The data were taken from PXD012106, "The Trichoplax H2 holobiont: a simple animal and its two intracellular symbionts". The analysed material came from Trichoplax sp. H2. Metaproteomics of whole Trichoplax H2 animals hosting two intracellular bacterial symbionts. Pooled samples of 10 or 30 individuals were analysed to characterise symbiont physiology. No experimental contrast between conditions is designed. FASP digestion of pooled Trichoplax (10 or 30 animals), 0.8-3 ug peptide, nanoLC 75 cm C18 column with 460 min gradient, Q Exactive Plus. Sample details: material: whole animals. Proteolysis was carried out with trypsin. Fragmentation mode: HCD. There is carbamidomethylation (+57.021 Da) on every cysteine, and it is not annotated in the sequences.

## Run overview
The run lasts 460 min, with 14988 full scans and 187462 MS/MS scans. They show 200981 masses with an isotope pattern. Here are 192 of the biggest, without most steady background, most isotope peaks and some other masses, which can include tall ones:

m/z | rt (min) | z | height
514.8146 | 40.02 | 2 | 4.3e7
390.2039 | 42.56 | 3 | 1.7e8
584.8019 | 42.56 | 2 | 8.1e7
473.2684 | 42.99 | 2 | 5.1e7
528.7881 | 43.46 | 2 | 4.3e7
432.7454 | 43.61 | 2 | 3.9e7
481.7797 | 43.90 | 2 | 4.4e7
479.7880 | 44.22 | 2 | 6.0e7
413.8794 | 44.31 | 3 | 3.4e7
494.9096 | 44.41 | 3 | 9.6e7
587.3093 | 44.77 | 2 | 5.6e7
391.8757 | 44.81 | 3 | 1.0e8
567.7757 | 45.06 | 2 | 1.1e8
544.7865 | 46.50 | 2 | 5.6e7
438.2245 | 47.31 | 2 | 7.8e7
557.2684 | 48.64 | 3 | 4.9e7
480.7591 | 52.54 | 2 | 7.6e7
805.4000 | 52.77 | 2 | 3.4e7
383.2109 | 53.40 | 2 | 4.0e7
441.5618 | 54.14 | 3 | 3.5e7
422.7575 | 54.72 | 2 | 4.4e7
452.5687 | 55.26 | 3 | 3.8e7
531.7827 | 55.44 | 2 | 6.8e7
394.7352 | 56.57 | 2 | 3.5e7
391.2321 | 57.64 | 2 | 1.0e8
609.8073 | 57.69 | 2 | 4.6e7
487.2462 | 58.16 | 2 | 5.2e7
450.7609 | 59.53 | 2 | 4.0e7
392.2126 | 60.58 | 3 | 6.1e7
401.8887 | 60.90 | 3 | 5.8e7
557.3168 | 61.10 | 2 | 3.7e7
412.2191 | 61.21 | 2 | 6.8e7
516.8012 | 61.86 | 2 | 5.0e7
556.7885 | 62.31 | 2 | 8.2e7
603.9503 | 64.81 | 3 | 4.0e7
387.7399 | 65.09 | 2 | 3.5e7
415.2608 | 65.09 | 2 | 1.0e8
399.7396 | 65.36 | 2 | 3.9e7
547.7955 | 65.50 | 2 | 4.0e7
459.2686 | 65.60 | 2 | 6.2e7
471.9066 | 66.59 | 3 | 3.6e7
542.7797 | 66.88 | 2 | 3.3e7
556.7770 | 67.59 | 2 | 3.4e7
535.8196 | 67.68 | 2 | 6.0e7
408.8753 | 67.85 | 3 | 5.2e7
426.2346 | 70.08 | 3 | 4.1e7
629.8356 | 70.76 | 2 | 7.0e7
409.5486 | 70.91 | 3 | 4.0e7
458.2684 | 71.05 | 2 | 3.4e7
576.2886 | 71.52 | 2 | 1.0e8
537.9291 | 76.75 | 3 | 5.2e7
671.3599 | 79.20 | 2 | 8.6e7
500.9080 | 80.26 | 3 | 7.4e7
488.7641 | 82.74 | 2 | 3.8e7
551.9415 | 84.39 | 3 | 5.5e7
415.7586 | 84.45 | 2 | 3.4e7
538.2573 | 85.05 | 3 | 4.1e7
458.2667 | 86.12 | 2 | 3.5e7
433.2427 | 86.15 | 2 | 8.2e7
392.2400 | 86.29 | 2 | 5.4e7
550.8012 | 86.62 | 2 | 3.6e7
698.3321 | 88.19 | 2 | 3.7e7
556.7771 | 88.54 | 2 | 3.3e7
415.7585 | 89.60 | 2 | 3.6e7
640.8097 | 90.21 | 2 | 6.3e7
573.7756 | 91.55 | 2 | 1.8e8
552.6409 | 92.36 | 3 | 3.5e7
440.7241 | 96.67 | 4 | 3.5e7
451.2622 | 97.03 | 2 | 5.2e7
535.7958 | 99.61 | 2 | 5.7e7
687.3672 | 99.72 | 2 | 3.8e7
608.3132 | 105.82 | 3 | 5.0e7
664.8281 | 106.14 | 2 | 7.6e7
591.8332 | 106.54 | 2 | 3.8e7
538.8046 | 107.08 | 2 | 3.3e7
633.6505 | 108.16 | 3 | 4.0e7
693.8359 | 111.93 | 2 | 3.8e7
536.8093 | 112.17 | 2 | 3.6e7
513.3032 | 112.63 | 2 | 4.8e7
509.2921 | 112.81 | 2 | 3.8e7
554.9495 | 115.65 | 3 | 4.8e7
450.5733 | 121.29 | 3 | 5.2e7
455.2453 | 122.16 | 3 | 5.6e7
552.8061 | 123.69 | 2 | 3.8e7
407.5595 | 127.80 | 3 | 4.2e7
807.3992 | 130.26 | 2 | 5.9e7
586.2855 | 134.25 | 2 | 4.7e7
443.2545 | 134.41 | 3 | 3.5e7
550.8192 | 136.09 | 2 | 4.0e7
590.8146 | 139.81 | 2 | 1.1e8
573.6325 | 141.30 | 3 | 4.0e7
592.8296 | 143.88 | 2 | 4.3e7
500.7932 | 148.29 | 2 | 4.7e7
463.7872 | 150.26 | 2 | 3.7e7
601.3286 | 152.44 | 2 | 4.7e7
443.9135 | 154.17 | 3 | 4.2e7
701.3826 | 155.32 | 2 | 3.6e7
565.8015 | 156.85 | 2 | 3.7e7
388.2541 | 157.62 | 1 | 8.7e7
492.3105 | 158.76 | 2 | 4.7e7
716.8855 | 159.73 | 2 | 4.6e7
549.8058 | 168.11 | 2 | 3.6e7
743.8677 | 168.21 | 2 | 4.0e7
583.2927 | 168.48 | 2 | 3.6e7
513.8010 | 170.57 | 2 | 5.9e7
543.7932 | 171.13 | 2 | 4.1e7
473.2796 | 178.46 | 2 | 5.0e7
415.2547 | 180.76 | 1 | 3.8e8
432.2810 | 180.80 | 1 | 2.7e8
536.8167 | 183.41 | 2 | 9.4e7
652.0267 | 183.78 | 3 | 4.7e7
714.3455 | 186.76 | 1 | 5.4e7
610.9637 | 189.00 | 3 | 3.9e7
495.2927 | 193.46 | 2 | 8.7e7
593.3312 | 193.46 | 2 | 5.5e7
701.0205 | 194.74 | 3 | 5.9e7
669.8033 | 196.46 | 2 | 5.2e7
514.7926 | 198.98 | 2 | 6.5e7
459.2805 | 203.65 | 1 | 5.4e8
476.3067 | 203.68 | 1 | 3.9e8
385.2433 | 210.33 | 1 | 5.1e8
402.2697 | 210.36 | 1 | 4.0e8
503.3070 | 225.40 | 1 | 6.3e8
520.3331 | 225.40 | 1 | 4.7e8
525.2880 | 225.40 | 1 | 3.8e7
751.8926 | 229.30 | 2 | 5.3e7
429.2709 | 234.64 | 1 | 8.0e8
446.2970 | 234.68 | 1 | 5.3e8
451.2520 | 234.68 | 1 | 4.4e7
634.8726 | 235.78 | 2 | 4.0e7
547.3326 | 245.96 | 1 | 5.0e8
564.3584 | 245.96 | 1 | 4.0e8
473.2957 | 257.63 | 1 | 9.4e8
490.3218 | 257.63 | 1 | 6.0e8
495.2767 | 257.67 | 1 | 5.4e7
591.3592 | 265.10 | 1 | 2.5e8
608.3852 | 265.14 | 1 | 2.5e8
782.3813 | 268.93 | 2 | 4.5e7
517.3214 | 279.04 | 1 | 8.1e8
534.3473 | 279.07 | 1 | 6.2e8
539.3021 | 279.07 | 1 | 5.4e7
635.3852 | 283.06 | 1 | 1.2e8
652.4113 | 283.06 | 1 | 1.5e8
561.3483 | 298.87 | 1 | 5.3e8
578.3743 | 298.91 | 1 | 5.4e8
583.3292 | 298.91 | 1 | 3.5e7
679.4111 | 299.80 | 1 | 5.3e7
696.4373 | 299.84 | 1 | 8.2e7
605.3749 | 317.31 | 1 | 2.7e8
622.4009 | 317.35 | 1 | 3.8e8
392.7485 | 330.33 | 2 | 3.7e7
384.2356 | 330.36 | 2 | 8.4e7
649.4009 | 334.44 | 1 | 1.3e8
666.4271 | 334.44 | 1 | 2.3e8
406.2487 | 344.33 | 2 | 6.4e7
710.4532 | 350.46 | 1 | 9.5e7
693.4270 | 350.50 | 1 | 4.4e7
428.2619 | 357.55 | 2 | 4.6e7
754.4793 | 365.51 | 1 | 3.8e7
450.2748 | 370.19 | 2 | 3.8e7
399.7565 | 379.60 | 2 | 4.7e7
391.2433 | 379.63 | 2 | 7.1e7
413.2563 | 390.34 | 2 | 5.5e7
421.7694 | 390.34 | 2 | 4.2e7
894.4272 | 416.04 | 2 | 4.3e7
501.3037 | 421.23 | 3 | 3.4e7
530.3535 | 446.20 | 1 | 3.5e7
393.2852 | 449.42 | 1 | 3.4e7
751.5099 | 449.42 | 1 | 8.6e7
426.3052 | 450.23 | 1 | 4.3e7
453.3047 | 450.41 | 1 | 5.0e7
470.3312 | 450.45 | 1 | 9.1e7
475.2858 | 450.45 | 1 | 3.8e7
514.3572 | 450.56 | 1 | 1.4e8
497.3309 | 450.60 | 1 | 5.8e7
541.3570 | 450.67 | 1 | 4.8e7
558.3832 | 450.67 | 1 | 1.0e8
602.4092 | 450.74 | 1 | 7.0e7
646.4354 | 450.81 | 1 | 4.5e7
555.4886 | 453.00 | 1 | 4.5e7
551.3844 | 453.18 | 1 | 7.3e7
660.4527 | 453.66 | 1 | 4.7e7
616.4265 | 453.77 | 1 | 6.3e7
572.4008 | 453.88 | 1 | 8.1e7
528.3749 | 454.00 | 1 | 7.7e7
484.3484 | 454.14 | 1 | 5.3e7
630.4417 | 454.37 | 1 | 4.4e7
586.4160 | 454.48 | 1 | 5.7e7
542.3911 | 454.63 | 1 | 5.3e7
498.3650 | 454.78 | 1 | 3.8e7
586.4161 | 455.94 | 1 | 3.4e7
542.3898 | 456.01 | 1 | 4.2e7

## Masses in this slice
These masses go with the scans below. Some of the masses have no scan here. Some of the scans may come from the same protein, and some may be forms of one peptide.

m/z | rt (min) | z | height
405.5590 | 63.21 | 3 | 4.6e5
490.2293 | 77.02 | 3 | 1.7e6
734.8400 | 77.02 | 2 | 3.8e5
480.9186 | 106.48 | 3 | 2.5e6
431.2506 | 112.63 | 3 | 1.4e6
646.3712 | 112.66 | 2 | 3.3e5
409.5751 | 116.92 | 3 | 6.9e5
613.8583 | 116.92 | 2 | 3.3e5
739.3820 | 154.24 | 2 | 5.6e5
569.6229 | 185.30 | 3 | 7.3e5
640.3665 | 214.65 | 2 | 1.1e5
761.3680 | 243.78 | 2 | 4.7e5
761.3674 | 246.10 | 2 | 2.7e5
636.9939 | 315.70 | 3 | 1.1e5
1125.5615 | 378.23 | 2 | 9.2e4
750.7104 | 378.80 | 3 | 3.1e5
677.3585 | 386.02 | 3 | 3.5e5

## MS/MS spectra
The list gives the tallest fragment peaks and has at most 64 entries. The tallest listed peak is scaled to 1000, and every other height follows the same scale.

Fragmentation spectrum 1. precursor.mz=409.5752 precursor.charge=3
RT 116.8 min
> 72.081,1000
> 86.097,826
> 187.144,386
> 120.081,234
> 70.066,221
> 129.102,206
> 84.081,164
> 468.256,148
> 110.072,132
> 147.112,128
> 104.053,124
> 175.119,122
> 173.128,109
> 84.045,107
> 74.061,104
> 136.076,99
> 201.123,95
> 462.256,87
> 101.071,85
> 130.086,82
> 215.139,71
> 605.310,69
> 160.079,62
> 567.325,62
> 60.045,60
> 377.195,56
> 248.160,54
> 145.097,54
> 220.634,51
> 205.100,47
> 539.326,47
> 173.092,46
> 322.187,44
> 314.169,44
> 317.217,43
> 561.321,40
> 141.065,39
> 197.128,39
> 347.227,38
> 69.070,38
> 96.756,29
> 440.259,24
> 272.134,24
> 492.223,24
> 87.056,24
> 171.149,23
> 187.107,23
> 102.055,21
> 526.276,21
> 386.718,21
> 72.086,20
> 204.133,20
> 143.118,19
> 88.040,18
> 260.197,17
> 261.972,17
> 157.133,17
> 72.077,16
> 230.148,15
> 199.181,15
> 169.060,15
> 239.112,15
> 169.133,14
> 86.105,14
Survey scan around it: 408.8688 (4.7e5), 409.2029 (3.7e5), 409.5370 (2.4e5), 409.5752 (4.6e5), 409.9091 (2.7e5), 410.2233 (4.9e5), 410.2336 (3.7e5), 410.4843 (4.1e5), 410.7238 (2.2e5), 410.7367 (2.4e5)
Fragment annotation:
y1 +K	147.112
y1 2+	74.061
y2 +T	248.160
y3 +V	347.227
y4 +D	462.256
y5 +V	561.321
b2 +DR	272.134
b4 +PV	468.256
b5 +V	567.325
y1-H2O	129.102
y1-NH3	130.086
y2-H2O	230.148
y6-NH3 2+	322.187
a1	88.040
a4	440.259
a5	539.326
internal VVD	314.169
imm. P	70.066
imm. V	72.081
imm. K-NH3	84.081
Best hit: DRPVVVVDVTK, very high, 99%
Protein: Cupin-like domain-containing protein (TRIADDRAFT_64103, B3S1W2, Trichoplax adhaerens)

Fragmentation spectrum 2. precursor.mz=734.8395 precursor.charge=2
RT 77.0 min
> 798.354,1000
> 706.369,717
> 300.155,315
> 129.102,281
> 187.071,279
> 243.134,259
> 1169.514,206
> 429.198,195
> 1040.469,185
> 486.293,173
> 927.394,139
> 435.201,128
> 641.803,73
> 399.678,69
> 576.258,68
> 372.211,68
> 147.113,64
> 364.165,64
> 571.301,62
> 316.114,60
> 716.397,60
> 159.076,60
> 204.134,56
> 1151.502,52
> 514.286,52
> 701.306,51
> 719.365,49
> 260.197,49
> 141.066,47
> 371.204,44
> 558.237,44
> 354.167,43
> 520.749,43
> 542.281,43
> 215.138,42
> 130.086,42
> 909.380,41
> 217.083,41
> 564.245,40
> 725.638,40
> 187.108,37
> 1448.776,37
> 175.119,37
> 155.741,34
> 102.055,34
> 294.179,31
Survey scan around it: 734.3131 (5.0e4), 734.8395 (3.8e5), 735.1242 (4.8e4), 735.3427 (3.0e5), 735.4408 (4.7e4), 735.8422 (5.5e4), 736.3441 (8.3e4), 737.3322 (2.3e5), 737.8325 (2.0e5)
Fragment annotation:
y1 +K	147.113
y2 +G	204.134
y3 +C	364.165
y4 +A	435.201
y5 +E	564.245
y6 +H	701.306
y7 +P	798.354
y7 2+	399.678
y8 +E	927.394
y9 +L	1040.469
y9 2+	520.749
y10 +E	1169.514
y11 2+ +I	641.803
b2 +GE	187.071
b3 +I	300.155
b4 +E	429.198
b5 +L	542.281
y1-H2O	129.102
y1-NH3	130.086
y2-NH3	187.108
y8-H2O	909.380
y10-H2O	1151.502
y10-H2O 2+	576.258
a2	159.076
a5	514.286
internal EI-CO	215.138
internal EI	243.134
imm. E	102.055
Best hit: GEIELEPHEACGK, very high, 99%
Protein: Cupin-like domain-containing protein (TRIADDRAFT_64103, B3S1W2, Trichoplax adhaerens)

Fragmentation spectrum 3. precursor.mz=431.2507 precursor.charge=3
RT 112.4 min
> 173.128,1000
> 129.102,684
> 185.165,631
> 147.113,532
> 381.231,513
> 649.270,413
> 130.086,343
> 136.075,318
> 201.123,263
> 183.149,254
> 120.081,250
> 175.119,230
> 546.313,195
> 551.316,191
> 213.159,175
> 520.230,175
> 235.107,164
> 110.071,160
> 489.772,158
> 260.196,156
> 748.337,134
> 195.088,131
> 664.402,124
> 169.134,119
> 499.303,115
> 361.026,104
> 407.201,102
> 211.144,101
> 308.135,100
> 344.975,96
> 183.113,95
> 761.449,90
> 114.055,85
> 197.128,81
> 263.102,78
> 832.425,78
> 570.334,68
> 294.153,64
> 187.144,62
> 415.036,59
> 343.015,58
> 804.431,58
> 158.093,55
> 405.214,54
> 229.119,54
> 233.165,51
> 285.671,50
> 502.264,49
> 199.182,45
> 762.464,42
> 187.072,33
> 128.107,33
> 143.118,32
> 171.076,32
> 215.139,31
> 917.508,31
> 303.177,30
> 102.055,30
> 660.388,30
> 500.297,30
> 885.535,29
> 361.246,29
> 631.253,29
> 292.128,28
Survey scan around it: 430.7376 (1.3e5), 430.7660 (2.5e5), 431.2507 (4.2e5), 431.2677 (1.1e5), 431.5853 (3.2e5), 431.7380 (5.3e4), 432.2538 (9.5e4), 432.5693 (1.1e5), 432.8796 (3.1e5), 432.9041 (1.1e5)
Fragment annotation:
y1 +K	147.113
y2 +I	260.196
y3 +T	361.246
y6 +DAL	660.388
y8 +PK	885.535
b1 +[+42.0106]-A	114.055
b2 +G	171.076
b3 +H	308.135
b4 +V	407.201
y1-H2O	129.102
y1-NH3	130.086
imm. H	110.071
Best hit: [+42.0106]-AGHVPKDALTIK, high, 95%
Protein: Cupin-like domain-containing protein (TRIADDRAFT_64103, B3S1W2, Trichoplax adhaerens)

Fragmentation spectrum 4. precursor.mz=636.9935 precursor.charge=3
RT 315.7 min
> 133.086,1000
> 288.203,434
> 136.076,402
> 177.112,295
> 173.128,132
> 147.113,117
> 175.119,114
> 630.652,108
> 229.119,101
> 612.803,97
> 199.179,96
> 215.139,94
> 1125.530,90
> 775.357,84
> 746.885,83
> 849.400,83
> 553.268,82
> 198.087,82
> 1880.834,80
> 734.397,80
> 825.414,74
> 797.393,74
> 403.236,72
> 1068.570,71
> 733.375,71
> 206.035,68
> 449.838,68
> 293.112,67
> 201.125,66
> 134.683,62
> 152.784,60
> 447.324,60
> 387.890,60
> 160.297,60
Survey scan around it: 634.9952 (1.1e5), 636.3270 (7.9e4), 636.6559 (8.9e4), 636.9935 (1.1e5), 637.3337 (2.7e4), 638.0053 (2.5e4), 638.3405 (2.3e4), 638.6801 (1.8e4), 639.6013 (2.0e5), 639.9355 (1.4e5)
Fragment annotation: no assignments
Best hit: no peptide assigned

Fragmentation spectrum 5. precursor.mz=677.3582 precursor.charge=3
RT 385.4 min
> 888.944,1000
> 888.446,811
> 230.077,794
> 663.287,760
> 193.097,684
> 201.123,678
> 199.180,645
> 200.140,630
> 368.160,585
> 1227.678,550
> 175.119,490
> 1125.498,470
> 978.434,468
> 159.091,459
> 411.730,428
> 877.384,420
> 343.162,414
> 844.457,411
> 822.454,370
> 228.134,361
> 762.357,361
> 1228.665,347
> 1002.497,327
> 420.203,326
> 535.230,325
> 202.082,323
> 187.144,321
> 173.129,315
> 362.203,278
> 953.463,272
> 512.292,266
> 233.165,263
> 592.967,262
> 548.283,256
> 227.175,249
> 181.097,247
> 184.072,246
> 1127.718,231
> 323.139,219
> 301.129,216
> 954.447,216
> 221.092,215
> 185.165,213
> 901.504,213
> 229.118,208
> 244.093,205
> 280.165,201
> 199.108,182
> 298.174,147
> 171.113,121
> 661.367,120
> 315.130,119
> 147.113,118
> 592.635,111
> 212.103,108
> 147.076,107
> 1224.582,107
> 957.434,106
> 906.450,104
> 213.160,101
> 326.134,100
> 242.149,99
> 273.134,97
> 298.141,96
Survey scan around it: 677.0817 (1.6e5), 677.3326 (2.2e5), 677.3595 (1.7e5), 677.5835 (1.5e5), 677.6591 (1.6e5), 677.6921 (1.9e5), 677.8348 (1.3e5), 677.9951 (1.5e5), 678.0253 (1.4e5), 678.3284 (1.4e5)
Fragment annotation:
y1 +K	147.113
y3 +SQ	362.203
y4 +W	548.283
y5 +L	661.367
y10	1227.678
y15 2+	844.457
b2 +ND	230.077
b3 +L	343.162
b3-NH3	326.134
a2	202.082
imm. W	159.091
Best hit: NDLSSSAKPLQDLLWSQK, high, 90%
Protein: Cupin-like domain-containing protein (TRIADDRAFT_64103, B3S1W2, Trichoplax adhaerens)

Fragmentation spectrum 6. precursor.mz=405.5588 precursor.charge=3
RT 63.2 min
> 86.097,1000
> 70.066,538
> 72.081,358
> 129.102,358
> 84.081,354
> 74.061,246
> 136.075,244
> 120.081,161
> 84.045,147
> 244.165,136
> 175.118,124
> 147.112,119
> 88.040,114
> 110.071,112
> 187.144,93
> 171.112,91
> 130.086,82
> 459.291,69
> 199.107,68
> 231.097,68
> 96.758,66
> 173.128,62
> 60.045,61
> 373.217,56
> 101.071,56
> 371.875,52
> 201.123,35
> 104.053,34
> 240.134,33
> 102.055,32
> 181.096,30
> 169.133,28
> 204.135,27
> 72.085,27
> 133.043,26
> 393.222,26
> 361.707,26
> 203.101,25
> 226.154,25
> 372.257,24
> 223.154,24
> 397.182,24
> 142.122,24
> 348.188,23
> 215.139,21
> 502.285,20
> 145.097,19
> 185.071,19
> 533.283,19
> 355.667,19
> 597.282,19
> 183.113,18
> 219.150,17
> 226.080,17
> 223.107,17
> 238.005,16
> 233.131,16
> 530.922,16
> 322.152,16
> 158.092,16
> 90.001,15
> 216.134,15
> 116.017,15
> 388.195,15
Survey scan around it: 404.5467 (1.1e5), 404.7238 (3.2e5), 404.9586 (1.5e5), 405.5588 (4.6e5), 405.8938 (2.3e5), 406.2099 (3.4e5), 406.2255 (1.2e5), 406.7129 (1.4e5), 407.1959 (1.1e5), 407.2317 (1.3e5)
Fragment annotation:
y1 +K	147.112
y1 2+	74.061
y2 +P	244.165
y3 +K	372.257
y4 +S	459.291
y10 3+	371.875
b2 +TP	199.107
y1-H2O	129.102
y1-NH3	130.086
y2-H2O	226.154
b2-H2O	181.096
a2	171.112
internal LS-CO	173.128
internal LS-H2O	183.113
internal LS	201.123
internal TE-CO	203.101
internal SK	216.134
internal TE	231.097
imm. S	60.045
imm. P	70.066
imm. V	72.081
imm. E-H2O	84.045
imm. K-NH3	84.081
imm. L/I	86.097
imm. D	88.040
imm. E	102.055
Best hit: TPTEVDLSKPK, low, 40%
Protein: Vacuolar protein sorting-associated protein 33B (TRIADDRAFT_54442, B3RS16, Trichoplax adhaerens), if the peptide is right

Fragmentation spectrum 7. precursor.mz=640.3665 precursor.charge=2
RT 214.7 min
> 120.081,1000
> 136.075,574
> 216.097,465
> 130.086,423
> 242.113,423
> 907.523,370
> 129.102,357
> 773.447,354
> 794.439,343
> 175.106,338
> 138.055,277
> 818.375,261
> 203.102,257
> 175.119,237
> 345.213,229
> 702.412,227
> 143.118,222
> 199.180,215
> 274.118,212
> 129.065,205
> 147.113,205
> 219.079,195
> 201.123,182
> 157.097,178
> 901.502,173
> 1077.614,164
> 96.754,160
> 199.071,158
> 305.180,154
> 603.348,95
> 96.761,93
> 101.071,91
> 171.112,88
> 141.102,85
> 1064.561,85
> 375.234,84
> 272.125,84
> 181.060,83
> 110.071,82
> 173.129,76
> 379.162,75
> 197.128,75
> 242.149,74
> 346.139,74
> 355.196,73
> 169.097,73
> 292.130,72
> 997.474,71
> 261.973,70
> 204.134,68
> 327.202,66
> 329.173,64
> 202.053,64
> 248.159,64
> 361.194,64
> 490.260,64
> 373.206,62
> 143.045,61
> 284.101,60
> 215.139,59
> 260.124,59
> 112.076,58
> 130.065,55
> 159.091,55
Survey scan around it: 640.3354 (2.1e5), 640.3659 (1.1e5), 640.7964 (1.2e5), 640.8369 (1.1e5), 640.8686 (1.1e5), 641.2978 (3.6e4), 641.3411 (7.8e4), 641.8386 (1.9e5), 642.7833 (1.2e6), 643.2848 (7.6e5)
Fragment annotation:
y1 +K	147.113
y2 +G	204.134
y3 +T	305.180
y7	794.439
y8 +L	907.523
b2 +TT	203.102
b3 +G	260.124
b4 +I	373.206
y1-H2O	129.102
y1-NH3	130.086
b3-H2O	242.113
b4-H2O	355.196
a2	175.106
a4	345.213
imm. Q	101.071
imm. F	120.081
Best hit: TTGILFTQITGK, very high, 99%
Protein: Cupin-like domain-containing protein (TRIADDRAFT_64103, B3S1W2, Trichoplax adhaerens)
Likely also present: TNYQAVLDSIR, charge 2, m/z 640.34; its peaks: y1 175.119, b2 216.097, y3 375.234, b3 379.162, y4 490.260, y5 603.348, y6 702.412, y7 773.447, y8 901.502

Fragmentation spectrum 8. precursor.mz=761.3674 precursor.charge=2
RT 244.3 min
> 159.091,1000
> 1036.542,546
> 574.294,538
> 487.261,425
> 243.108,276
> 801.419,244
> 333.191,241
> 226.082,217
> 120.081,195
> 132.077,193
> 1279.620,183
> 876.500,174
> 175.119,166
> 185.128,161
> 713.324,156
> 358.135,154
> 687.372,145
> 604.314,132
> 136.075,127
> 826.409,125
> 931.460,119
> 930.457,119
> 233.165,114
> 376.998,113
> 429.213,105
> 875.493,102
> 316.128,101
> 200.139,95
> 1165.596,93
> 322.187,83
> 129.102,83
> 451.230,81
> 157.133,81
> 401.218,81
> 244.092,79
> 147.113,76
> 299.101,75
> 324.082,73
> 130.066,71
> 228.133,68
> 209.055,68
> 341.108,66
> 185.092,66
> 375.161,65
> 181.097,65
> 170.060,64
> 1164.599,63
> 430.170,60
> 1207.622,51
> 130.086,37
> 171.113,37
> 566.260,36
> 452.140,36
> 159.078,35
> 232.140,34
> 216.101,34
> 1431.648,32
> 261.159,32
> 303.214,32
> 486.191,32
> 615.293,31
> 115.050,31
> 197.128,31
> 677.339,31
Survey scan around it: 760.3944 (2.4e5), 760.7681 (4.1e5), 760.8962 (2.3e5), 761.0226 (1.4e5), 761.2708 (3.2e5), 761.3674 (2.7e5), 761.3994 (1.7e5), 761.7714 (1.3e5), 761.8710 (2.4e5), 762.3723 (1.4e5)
Fragment annotation:
y1 +R	175.119
y2 +F	322.187
y3 +E	451.230
y4 +D	566.260
y5 +F	713.324
y6 +L	826.409
y8 +PI	1036.542
y9 +Q	1164.599
y10 +D	1279.620
b2 +NQ	243.108
b3 +D	358.135
b4 +Q	486.191
y9-NH3 2+	574.294
b2-NH3	226.082
b3-NH3	341.108
imm. F	120.081
Best hit: NQDQPILFDEFR, very high, 99%
Protein: Cupin-like domain-containing protein (TRIADDRAFT_64103, B3S1W2, Trichoplax adhaerens)

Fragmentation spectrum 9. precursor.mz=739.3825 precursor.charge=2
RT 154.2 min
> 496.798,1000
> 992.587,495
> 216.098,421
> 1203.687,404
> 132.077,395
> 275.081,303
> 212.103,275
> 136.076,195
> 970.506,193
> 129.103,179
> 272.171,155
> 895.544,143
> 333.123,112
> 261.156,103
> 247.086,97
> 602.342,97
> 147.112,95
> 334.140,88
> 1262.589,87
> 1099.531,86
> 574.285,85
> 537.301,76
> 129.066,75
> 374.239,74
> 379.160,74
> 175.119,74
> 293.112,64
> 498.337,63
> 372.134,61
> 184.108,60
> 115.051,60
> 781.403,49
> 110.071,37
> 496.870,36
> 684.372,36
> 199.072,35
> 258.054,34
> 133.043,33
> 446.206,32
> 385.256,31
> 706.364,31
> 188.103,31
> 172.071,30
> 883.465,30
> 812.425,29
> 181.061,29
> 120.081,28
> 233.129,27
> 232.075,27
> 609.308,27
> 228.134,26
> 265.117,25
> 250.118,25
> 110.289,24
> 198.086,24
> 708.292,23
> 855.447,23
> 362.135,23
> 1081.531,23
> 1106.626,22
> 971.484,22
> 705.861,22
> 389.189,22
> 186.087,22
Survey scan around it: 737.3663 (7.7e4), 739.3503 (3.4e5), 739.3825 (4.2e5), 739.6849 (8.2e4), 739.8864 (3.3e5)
Fragment annotation:
y1 +R	175.119
y2 +P	272.171
y3 +I	385.256
y4 +L	498.337
y8	895.544
y9 +P	992.587
y9 2+	496.798
y10 +N	1106.626
y11 +P	1203.687
y11 2+	602.342
b2 +NC	275.081
b3 +P	372.134
b2-NH3	258.054
a2	247.086
internal PN-CO	184.108
internal PN	212.103
imm. C(cam)	133.043
Best hit: NCPNPPSNVLIPR, very high, 99%
Protein: FZ domain-containing protein (TRIADDRAFT_57633, B3S001, Trichoplax adhaerens)
Likely also present: TNYESAQFYLNK, charge 2, m/z 739.35; its peaks: y1 147.112, b2 216.098, y2 261.156, y3 374.239, b3 379.160, y4 537.301, y5 684.372, y6 812.425, y7 883.465

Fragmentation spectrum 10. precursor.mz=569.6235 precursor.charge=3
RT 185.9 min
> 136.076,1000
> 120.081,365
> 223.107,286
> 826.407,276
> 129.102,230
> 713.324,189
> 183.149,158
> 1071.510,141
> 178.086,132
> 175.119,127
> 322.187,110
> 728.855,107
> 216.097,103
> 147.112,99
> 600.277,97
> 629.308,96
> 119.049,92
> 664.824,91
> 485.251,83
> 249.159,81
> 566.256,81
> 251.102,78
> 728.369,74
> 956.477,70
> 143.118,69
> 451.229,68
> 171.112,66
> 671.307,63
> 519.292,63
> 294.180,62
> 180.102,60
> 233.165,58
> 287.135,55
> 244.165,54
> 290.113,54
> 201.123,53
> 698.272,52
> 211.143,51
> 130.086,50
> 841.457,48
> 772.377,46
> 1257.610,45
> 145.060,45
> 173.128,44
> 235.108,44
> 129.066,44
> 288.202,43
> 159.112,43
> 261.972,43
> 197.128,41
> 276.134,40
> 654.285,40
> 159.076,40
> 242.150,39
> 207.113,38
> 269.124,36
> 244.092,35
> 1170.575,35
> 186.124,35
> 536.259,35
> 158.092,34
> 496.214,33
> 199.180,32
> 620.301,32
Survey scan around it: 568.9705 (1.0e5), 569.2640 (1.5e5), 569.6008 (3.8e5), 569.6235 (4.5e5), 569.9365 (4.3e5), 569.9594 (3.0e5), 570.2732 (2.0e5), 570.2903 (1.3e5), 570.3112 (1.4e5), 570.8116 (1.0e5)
Compared with scan 8, the neutral mass is about 185.13 Da heavier. The peaks in common include scan 8's y1, y2, y3, y4, y5 and y6. Shifted by that mass: that scan's b4 to 671.307 (b6 here).
Fragment annotation:
y1 +R	175.119
y2 +F	322.187
y3 +E	451.229
y4 +D	566.256
y5 +F	713.324
y6 +L	826.407
b2 +GK	186.124
b6	671.307
y1-NH3	158.092
b6-NH3	654.285
b11-NH3 2+	620.301
imm. F	120.081
Best hit: GKNQDQPILFDEFR, very high, 99%
Protein: Cupin-like domain-containing protein (TRIADDRAFT_64103, B3S1W2, Trichoplax adhaerens)
Likely also present: YSGAASVDDLKDFYR, charge 3, m/z 569.60; its peaks: b2 251.102, y3 485.251, y4 600.277, y5 728.369, y6 841.457, y7 956.477, y8 1071.510, y9 1170.575, y10 1257.610

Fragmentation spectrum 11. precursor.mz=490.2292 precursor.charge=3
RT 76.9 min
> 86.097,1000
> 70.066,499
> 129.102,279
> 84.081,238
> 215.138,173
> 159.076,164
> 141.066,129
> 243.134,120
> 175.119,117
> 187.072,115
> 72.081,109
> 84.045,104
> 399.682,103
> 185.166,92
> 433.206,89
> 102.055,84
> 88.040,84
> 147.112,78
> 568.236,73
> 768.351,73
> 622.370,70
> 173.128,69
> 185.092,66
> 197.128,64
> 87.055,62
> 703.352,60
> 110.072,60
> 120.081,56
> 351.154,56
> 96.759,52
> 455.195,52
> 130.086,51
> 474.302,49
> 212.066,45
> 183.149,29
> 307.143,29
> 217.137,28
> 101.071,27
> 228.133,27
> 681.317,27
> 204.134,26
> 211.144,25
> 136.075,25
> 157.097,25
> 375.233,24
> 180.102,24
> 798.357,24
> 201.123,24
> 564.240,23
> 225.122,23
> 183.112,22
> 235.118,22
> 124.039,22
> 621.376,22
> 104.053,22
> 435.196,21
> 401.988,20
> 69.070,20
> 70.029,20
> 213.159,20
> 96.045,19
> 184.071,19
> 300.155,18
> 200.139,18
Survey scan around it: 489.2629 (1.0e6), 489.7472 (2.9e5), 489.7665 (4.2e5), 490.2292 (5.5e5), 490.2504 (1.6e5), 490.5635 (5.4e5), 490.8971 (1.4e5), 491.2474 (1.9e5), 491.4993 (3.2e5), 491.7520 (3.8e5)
Same neutral mass as scan 2, in a different charge state and at about the same time. Shared peaks include scan 2's b2, b3, y1, y2, y4, y5, y7 and y7 2+.
Fragment annotation:
y1 +K	147.112
y2 +G	204.134
y4 +AC	435.196
y5 +E	564.240
y6 2+ +H	351.154
y7 +P	798.357
y7 2+	399.682
b2 +GE	187.072
b3 +I	300.155
y1-H2O	129.102
y1-NH3	130.086
y8-H2O 2+	455.195
a2	159.076
internal EI-CO	215.138
internal EI-H2O	225.122
internal PH	235.118
internal EI	243.134
imm. P	70.066
imm. E-H2O	84.045
imm. K-NH3	84.081
imm. L/I	86.097
imm. E	102.055
imm. H	110.072
Best hit: GEIELEPHEACGK, very high, 99%
Protein: Cupin-like domain-containing protein (TRIADDRAFT_64103, B3S1W2, Trichoplax adhaerens)

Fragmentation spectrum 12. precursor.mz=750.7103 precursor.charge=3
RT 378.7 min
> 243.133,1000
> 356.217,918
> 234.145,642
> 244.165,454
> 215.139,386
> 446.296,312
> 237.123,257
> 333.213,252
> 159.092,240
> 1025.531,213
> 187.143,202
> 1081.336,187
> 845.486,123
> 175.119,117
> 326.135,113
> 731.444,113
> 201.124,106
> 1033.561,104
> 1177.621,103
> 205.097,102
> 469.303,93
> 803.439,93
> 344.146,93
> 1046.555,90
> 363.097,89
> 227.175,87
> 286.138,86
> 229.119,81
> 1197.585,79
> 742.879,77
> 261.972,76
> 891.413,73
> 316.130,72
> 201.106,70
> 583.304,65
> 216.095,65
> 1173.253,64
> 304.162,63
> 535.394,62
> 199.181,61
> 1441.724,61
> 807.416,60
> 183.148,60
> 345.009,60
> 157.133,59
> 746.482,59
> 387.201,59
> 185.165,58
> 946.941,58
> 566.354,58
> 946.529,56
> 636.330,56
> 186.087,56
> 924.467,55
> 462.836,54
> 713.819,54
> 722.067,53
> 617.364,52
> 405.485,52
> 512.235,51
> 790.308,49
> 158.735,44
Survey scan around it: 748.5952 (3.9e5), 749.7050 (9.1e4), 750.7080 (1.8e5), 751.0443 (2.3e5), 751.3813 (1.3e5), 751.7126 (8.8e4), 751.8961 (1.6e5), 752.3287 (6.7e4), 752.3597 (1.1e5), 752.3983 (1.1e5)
Fragment annotation:
y2 +SK	234.145
y3 +V	333.213
y4 +L	446.296
y6 +WV	731.444
y7 +N	845.486
y8 +T	946.529
y9 +S	1033.561
y11 +GS	1177.621
y16 2+	891.413
b2 +IE	243.133
b3 +I	356.217
b4 +L	469.303
b5 +P	566.354
a2	215.139
internal IL-CO	199.181
internal IL	227.175
internal PMS	316.130
imm. W	159.092
Best hit: IEILPMSCEGSSTNWVLVSK, very high, 99%
Protein: Cupin-like domain-containing protein (TRIADDRAFT_64103, B3S1W2, Trichoplax adhaerens)

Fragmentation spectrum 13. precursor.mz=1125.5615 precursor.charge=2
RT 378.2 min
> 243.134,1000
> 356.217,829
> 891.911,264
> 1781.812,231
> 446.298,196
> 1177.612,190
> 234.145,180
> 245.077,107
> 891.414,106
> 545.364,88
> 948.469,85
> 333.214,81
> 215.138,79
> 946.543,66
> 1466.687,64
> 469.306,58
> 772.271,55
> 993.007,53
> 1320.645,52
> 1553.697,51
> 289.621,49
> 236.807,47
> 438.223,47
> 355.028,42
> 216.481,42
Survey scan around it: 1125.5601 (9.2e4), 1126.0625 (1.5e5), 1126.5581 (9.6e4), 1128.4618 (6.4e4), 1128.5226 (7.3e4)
Same neutral mass as scan 12, at another charge and at about the same time. Shared peaks include that scan's b3, b4, y2, y3, y4, y8, y11 and y16 2+.
Fragment annotation:
y2 +SK	234.145
y3 +V	333.214
y4 +L	446.298
y5 +V	545.364
y8 +TNW	946.543
y11 +GSS	1177.612
y13 +CE	1466.687
y14 +S	1553.697
y16 +PM	1781.812
y16 2+	891.414
b2 +IE	243.134
b3 +I	356.217
b4 +L	469.306
a2	215.138
Best hit: IEILPMSCEGSSTNWVLVSK, very high, 99%
Protein: Cupin-like domain-containing protein (TRIADDRAFT_64103, B3S1W2, Trichoplax adhaerens)

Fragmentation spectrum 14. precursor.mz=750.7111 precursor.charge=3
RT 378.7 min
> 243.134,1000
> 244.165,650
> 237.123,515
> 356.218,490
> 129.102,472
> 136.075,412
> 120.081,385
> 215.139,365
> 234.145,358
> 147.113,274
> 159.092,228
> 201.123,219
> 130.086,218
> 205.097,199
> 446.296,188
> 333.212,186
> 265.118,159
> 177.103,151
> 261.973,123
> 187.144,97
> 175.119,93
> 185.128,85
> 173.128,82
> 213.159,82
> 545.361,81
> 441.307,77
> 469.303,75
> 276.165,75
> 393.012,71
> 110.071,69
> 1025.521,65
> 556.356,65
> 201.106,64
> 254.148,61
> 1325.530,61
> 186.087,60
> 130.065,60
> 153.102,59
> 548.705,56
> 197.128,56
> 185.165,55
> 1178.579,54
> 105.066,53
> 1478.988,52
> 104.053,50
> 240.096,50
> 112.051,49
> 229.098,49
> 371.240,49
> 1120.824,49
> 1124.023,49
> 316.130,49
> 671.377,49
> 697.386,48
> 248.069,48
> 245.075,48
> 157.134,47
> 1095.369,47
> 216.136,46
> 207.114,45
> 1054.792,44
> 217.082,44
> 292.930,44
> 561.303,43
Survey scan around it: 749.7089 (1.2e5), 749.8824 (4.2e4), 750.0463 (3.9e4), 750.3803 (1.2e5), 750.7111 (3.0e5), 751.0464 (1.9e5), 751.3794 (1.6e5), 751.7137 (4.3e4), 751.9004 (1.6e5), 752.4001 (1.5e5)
Same precursor as scan 12 and at about the same time. Shared peaks include that scan's b2, b3, b4, y2, y3 and y4.
Fragment annotation:
y1 +K	147.113
y2 +S	234.145
y3 +V	333.212
y4 +L	446.296
y5 +V	545.361
b2 +IE	243.134
b3 +I	356.218
b4 +L	469.303
b6 +PM	697.386
y1-H2O	129.102
y1-NH3	130.086
y2-H2O	216.136
a2	215.139
a4	441.307
internal PMS	316.130
imm. M	104.053
imm. W	159.092
Best hit: IEILPMSCEGSSTNWVLVSK, high, 90%
Protein: Cupin-like domain-containing protein (TRIADDRAFT_64103, B3S1W2, Trichoplax adhaerens)

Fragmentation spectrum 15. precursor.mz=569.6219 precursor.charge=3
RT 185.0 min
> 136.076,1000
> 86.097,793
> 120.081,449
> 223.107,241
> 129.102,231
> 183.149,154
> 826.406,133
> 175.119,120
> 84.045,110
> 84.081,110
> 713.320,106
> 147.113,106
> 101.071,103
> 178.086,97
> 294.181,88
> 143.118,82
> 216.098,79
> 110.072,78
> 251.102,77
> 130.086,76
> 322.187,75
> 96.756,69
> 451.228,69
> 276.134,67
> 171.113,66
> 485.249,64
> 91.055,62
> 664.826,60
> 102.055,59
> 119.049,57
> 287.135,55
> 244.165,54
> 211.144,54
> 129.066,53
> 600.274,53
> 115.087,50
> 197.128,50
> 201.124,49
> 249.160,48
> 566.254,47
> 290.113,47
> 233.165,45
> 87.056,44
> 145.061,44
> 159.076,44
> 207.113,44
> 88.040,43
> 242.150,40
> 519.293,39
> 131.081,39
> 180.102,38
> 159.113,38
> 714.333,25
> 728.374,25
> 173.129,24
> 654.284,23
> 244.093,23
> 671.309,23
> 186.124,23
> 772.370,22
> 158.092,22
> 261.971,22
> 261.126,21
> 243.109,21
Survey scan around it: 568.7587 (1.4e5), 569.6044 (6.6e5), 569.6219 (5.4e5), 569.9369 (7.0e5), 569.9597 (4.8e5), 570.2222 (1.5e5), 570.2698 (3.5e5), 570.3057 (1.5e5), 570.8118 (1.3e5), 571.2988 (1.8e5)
The same precursor as scan 10. The peaks in common include that scan's b2, b6, y1, y2, y3, y4, y5 and y6.
Fragment annotation:
y1 +R	175.119
y2 +F	322.187
y3 +E	451.228
y4 +D	566.254
y5 +F	713.320
y6 +L	826.406
b2 +GK	186.124
b6	671.309
y1-NH3	158.092
b6-NH3	654.284
imm. E-H2O	84.045
imm. K-NH3	84.081
imm. L/I	86.097
imm. N	87.056
imm. D	88.040
imm. Q	101.071
imm. E	102.055
imm. F	120.081
Best hit: GKNQDQPILFDEFR, very high, 99%
Protein: Cupin-like domain-containing protein (TRIADDRAFT_64103, B3S1W2, Trichoplax adhaerens)

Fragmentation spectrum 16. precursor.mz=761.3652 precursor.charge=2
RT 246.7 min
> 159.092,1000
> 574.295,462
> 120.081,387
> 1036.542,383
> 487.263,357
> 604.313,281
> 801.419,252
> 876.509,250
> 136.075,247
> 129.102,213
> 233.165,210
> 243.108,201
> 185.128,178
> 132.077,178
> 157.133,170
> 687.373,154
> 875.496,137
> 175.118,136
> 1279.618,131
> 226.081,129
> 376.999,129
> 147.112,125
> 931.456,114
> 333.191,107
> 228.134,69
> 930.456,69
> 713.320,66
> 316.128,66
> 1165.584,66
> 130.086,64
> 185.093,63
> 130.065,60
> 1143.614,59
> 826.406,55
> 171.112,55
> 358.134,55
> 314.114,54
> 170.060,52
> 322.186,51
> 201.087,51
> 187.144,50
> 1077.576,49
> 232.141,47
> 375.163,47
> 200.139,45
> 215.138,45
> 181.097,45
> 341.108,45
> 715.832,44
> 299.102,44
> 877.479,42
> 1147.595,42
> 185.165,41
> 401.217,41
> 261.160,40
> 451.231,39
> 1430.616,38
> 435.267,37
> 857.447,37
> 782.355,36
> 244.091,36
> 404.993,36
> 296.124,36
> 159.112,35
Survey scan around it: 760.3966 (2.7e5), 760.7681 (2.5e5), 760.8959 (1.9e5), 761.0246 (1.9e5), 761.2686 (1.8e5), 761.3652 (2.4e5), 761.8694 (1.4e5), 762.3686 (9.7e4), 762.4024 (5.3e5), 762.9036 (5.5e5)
The same precursor as scan 8, but 2 min later. Recurring here: scan 8's b3, y1, y2, y3, y5, y6, y8 and y10.
Fragment annotation:
y1 +R	175.118
y2 +F	322.186
y3 +E	451.231
y5 +FD	713.320
y6 +L	826.406
y8 +PI	1036.542
y10 +DQ	1279.618
b2 +NQ	243.108
b3 +D	358.134
y9-NH3 2+	574.295
b2-NH3	226.081
b3-NH3	341.108
imm. F	120.081
Best hit: NQDQPILFDEFR, high, 90%
Protein: Cupin-like domain-containing protein (TRIADDRAFT_64103, B3S1W2, Trichoplax adhaerens)

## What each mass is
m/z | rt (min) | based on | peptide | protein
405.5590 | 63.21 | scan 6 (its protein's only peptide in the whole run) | TPTEVDLSKPK (only a guess) | Vacuolar protein sorting-associated protein 33B (B3RS16), if the peptide is right (rests on one peptide)
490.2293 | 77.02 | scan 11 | GEIELEPHEACGK | Cupin-like domain-containing protein (B3S1W2)
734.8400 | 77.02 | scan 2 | GEIELEPHEACGK | Cupin-like domain-containing protein (B3S1W2)
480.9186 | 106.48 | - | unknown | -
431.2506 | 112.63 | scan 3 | [+42.0106]-AGHVPKDALTIK | Cupin-like domain-containing protein (B3S1W2)
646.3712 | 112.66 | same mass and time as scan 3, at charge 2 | [+42.0106]-AGHVPKDALTIK | Cupin-like domain-containing protein (B3S1W2)
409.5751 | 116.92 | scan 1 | DRPVVVVDVTK | Cupin-like domain-containing protein (B3S1W2)
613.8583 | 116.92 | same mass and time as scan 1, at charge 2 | DRPVVVVDVTK | Cupin-like domain-containing protein (B3S1W2)
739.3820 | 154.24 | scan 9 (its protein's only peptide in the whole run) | NCPNPPSNVLIPR | FZ domain-containing protein (B3S001) (rests on one peptide)
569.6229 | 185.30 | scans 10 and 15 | GKNQDQPILFDEFR | Cupin-like domain-containing protein (B3S1W2)
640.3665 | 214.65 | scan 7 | TTGILFTQITGK | Cupin-like domain-containing protein (B3S1W2)
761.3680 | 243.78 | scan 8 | NQDQPILFDEFR | Cupin-like domain-containing protein (B3S1W2)
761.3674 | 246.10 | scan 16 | NQDQPILFDEFR | Cupin-like domain-containing protein (B3S1W2)
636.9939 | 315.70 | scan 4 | unknown | -
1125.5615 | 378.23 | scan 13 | IEILPMSCEGSSTNWVLVSK | Cupin-like domain-containing protein (B3S1W2)
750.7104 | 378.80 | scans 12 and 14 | IEILPMSCEGSSTNWVLVSK | Cupin-like domain-containing protein (B3S1W2)
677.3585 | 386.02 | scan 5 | NDLSSSAKPLQDLLWSQK | Cupin-like domain-containing protein (B3S1W2)

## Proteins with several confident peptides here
- Scans 1, 2, 3, 5, 7, 8, 10, 11, 12, 13, 14, 15 and 16: 8 peptides of Cupin-like domain-containing protein (TRIADDRAFT_64103, B3S1W2, Trichoplax adhaerens). These scans cover residues 2-13, 50-67, 169-179 and 255-313 of its 376 residues.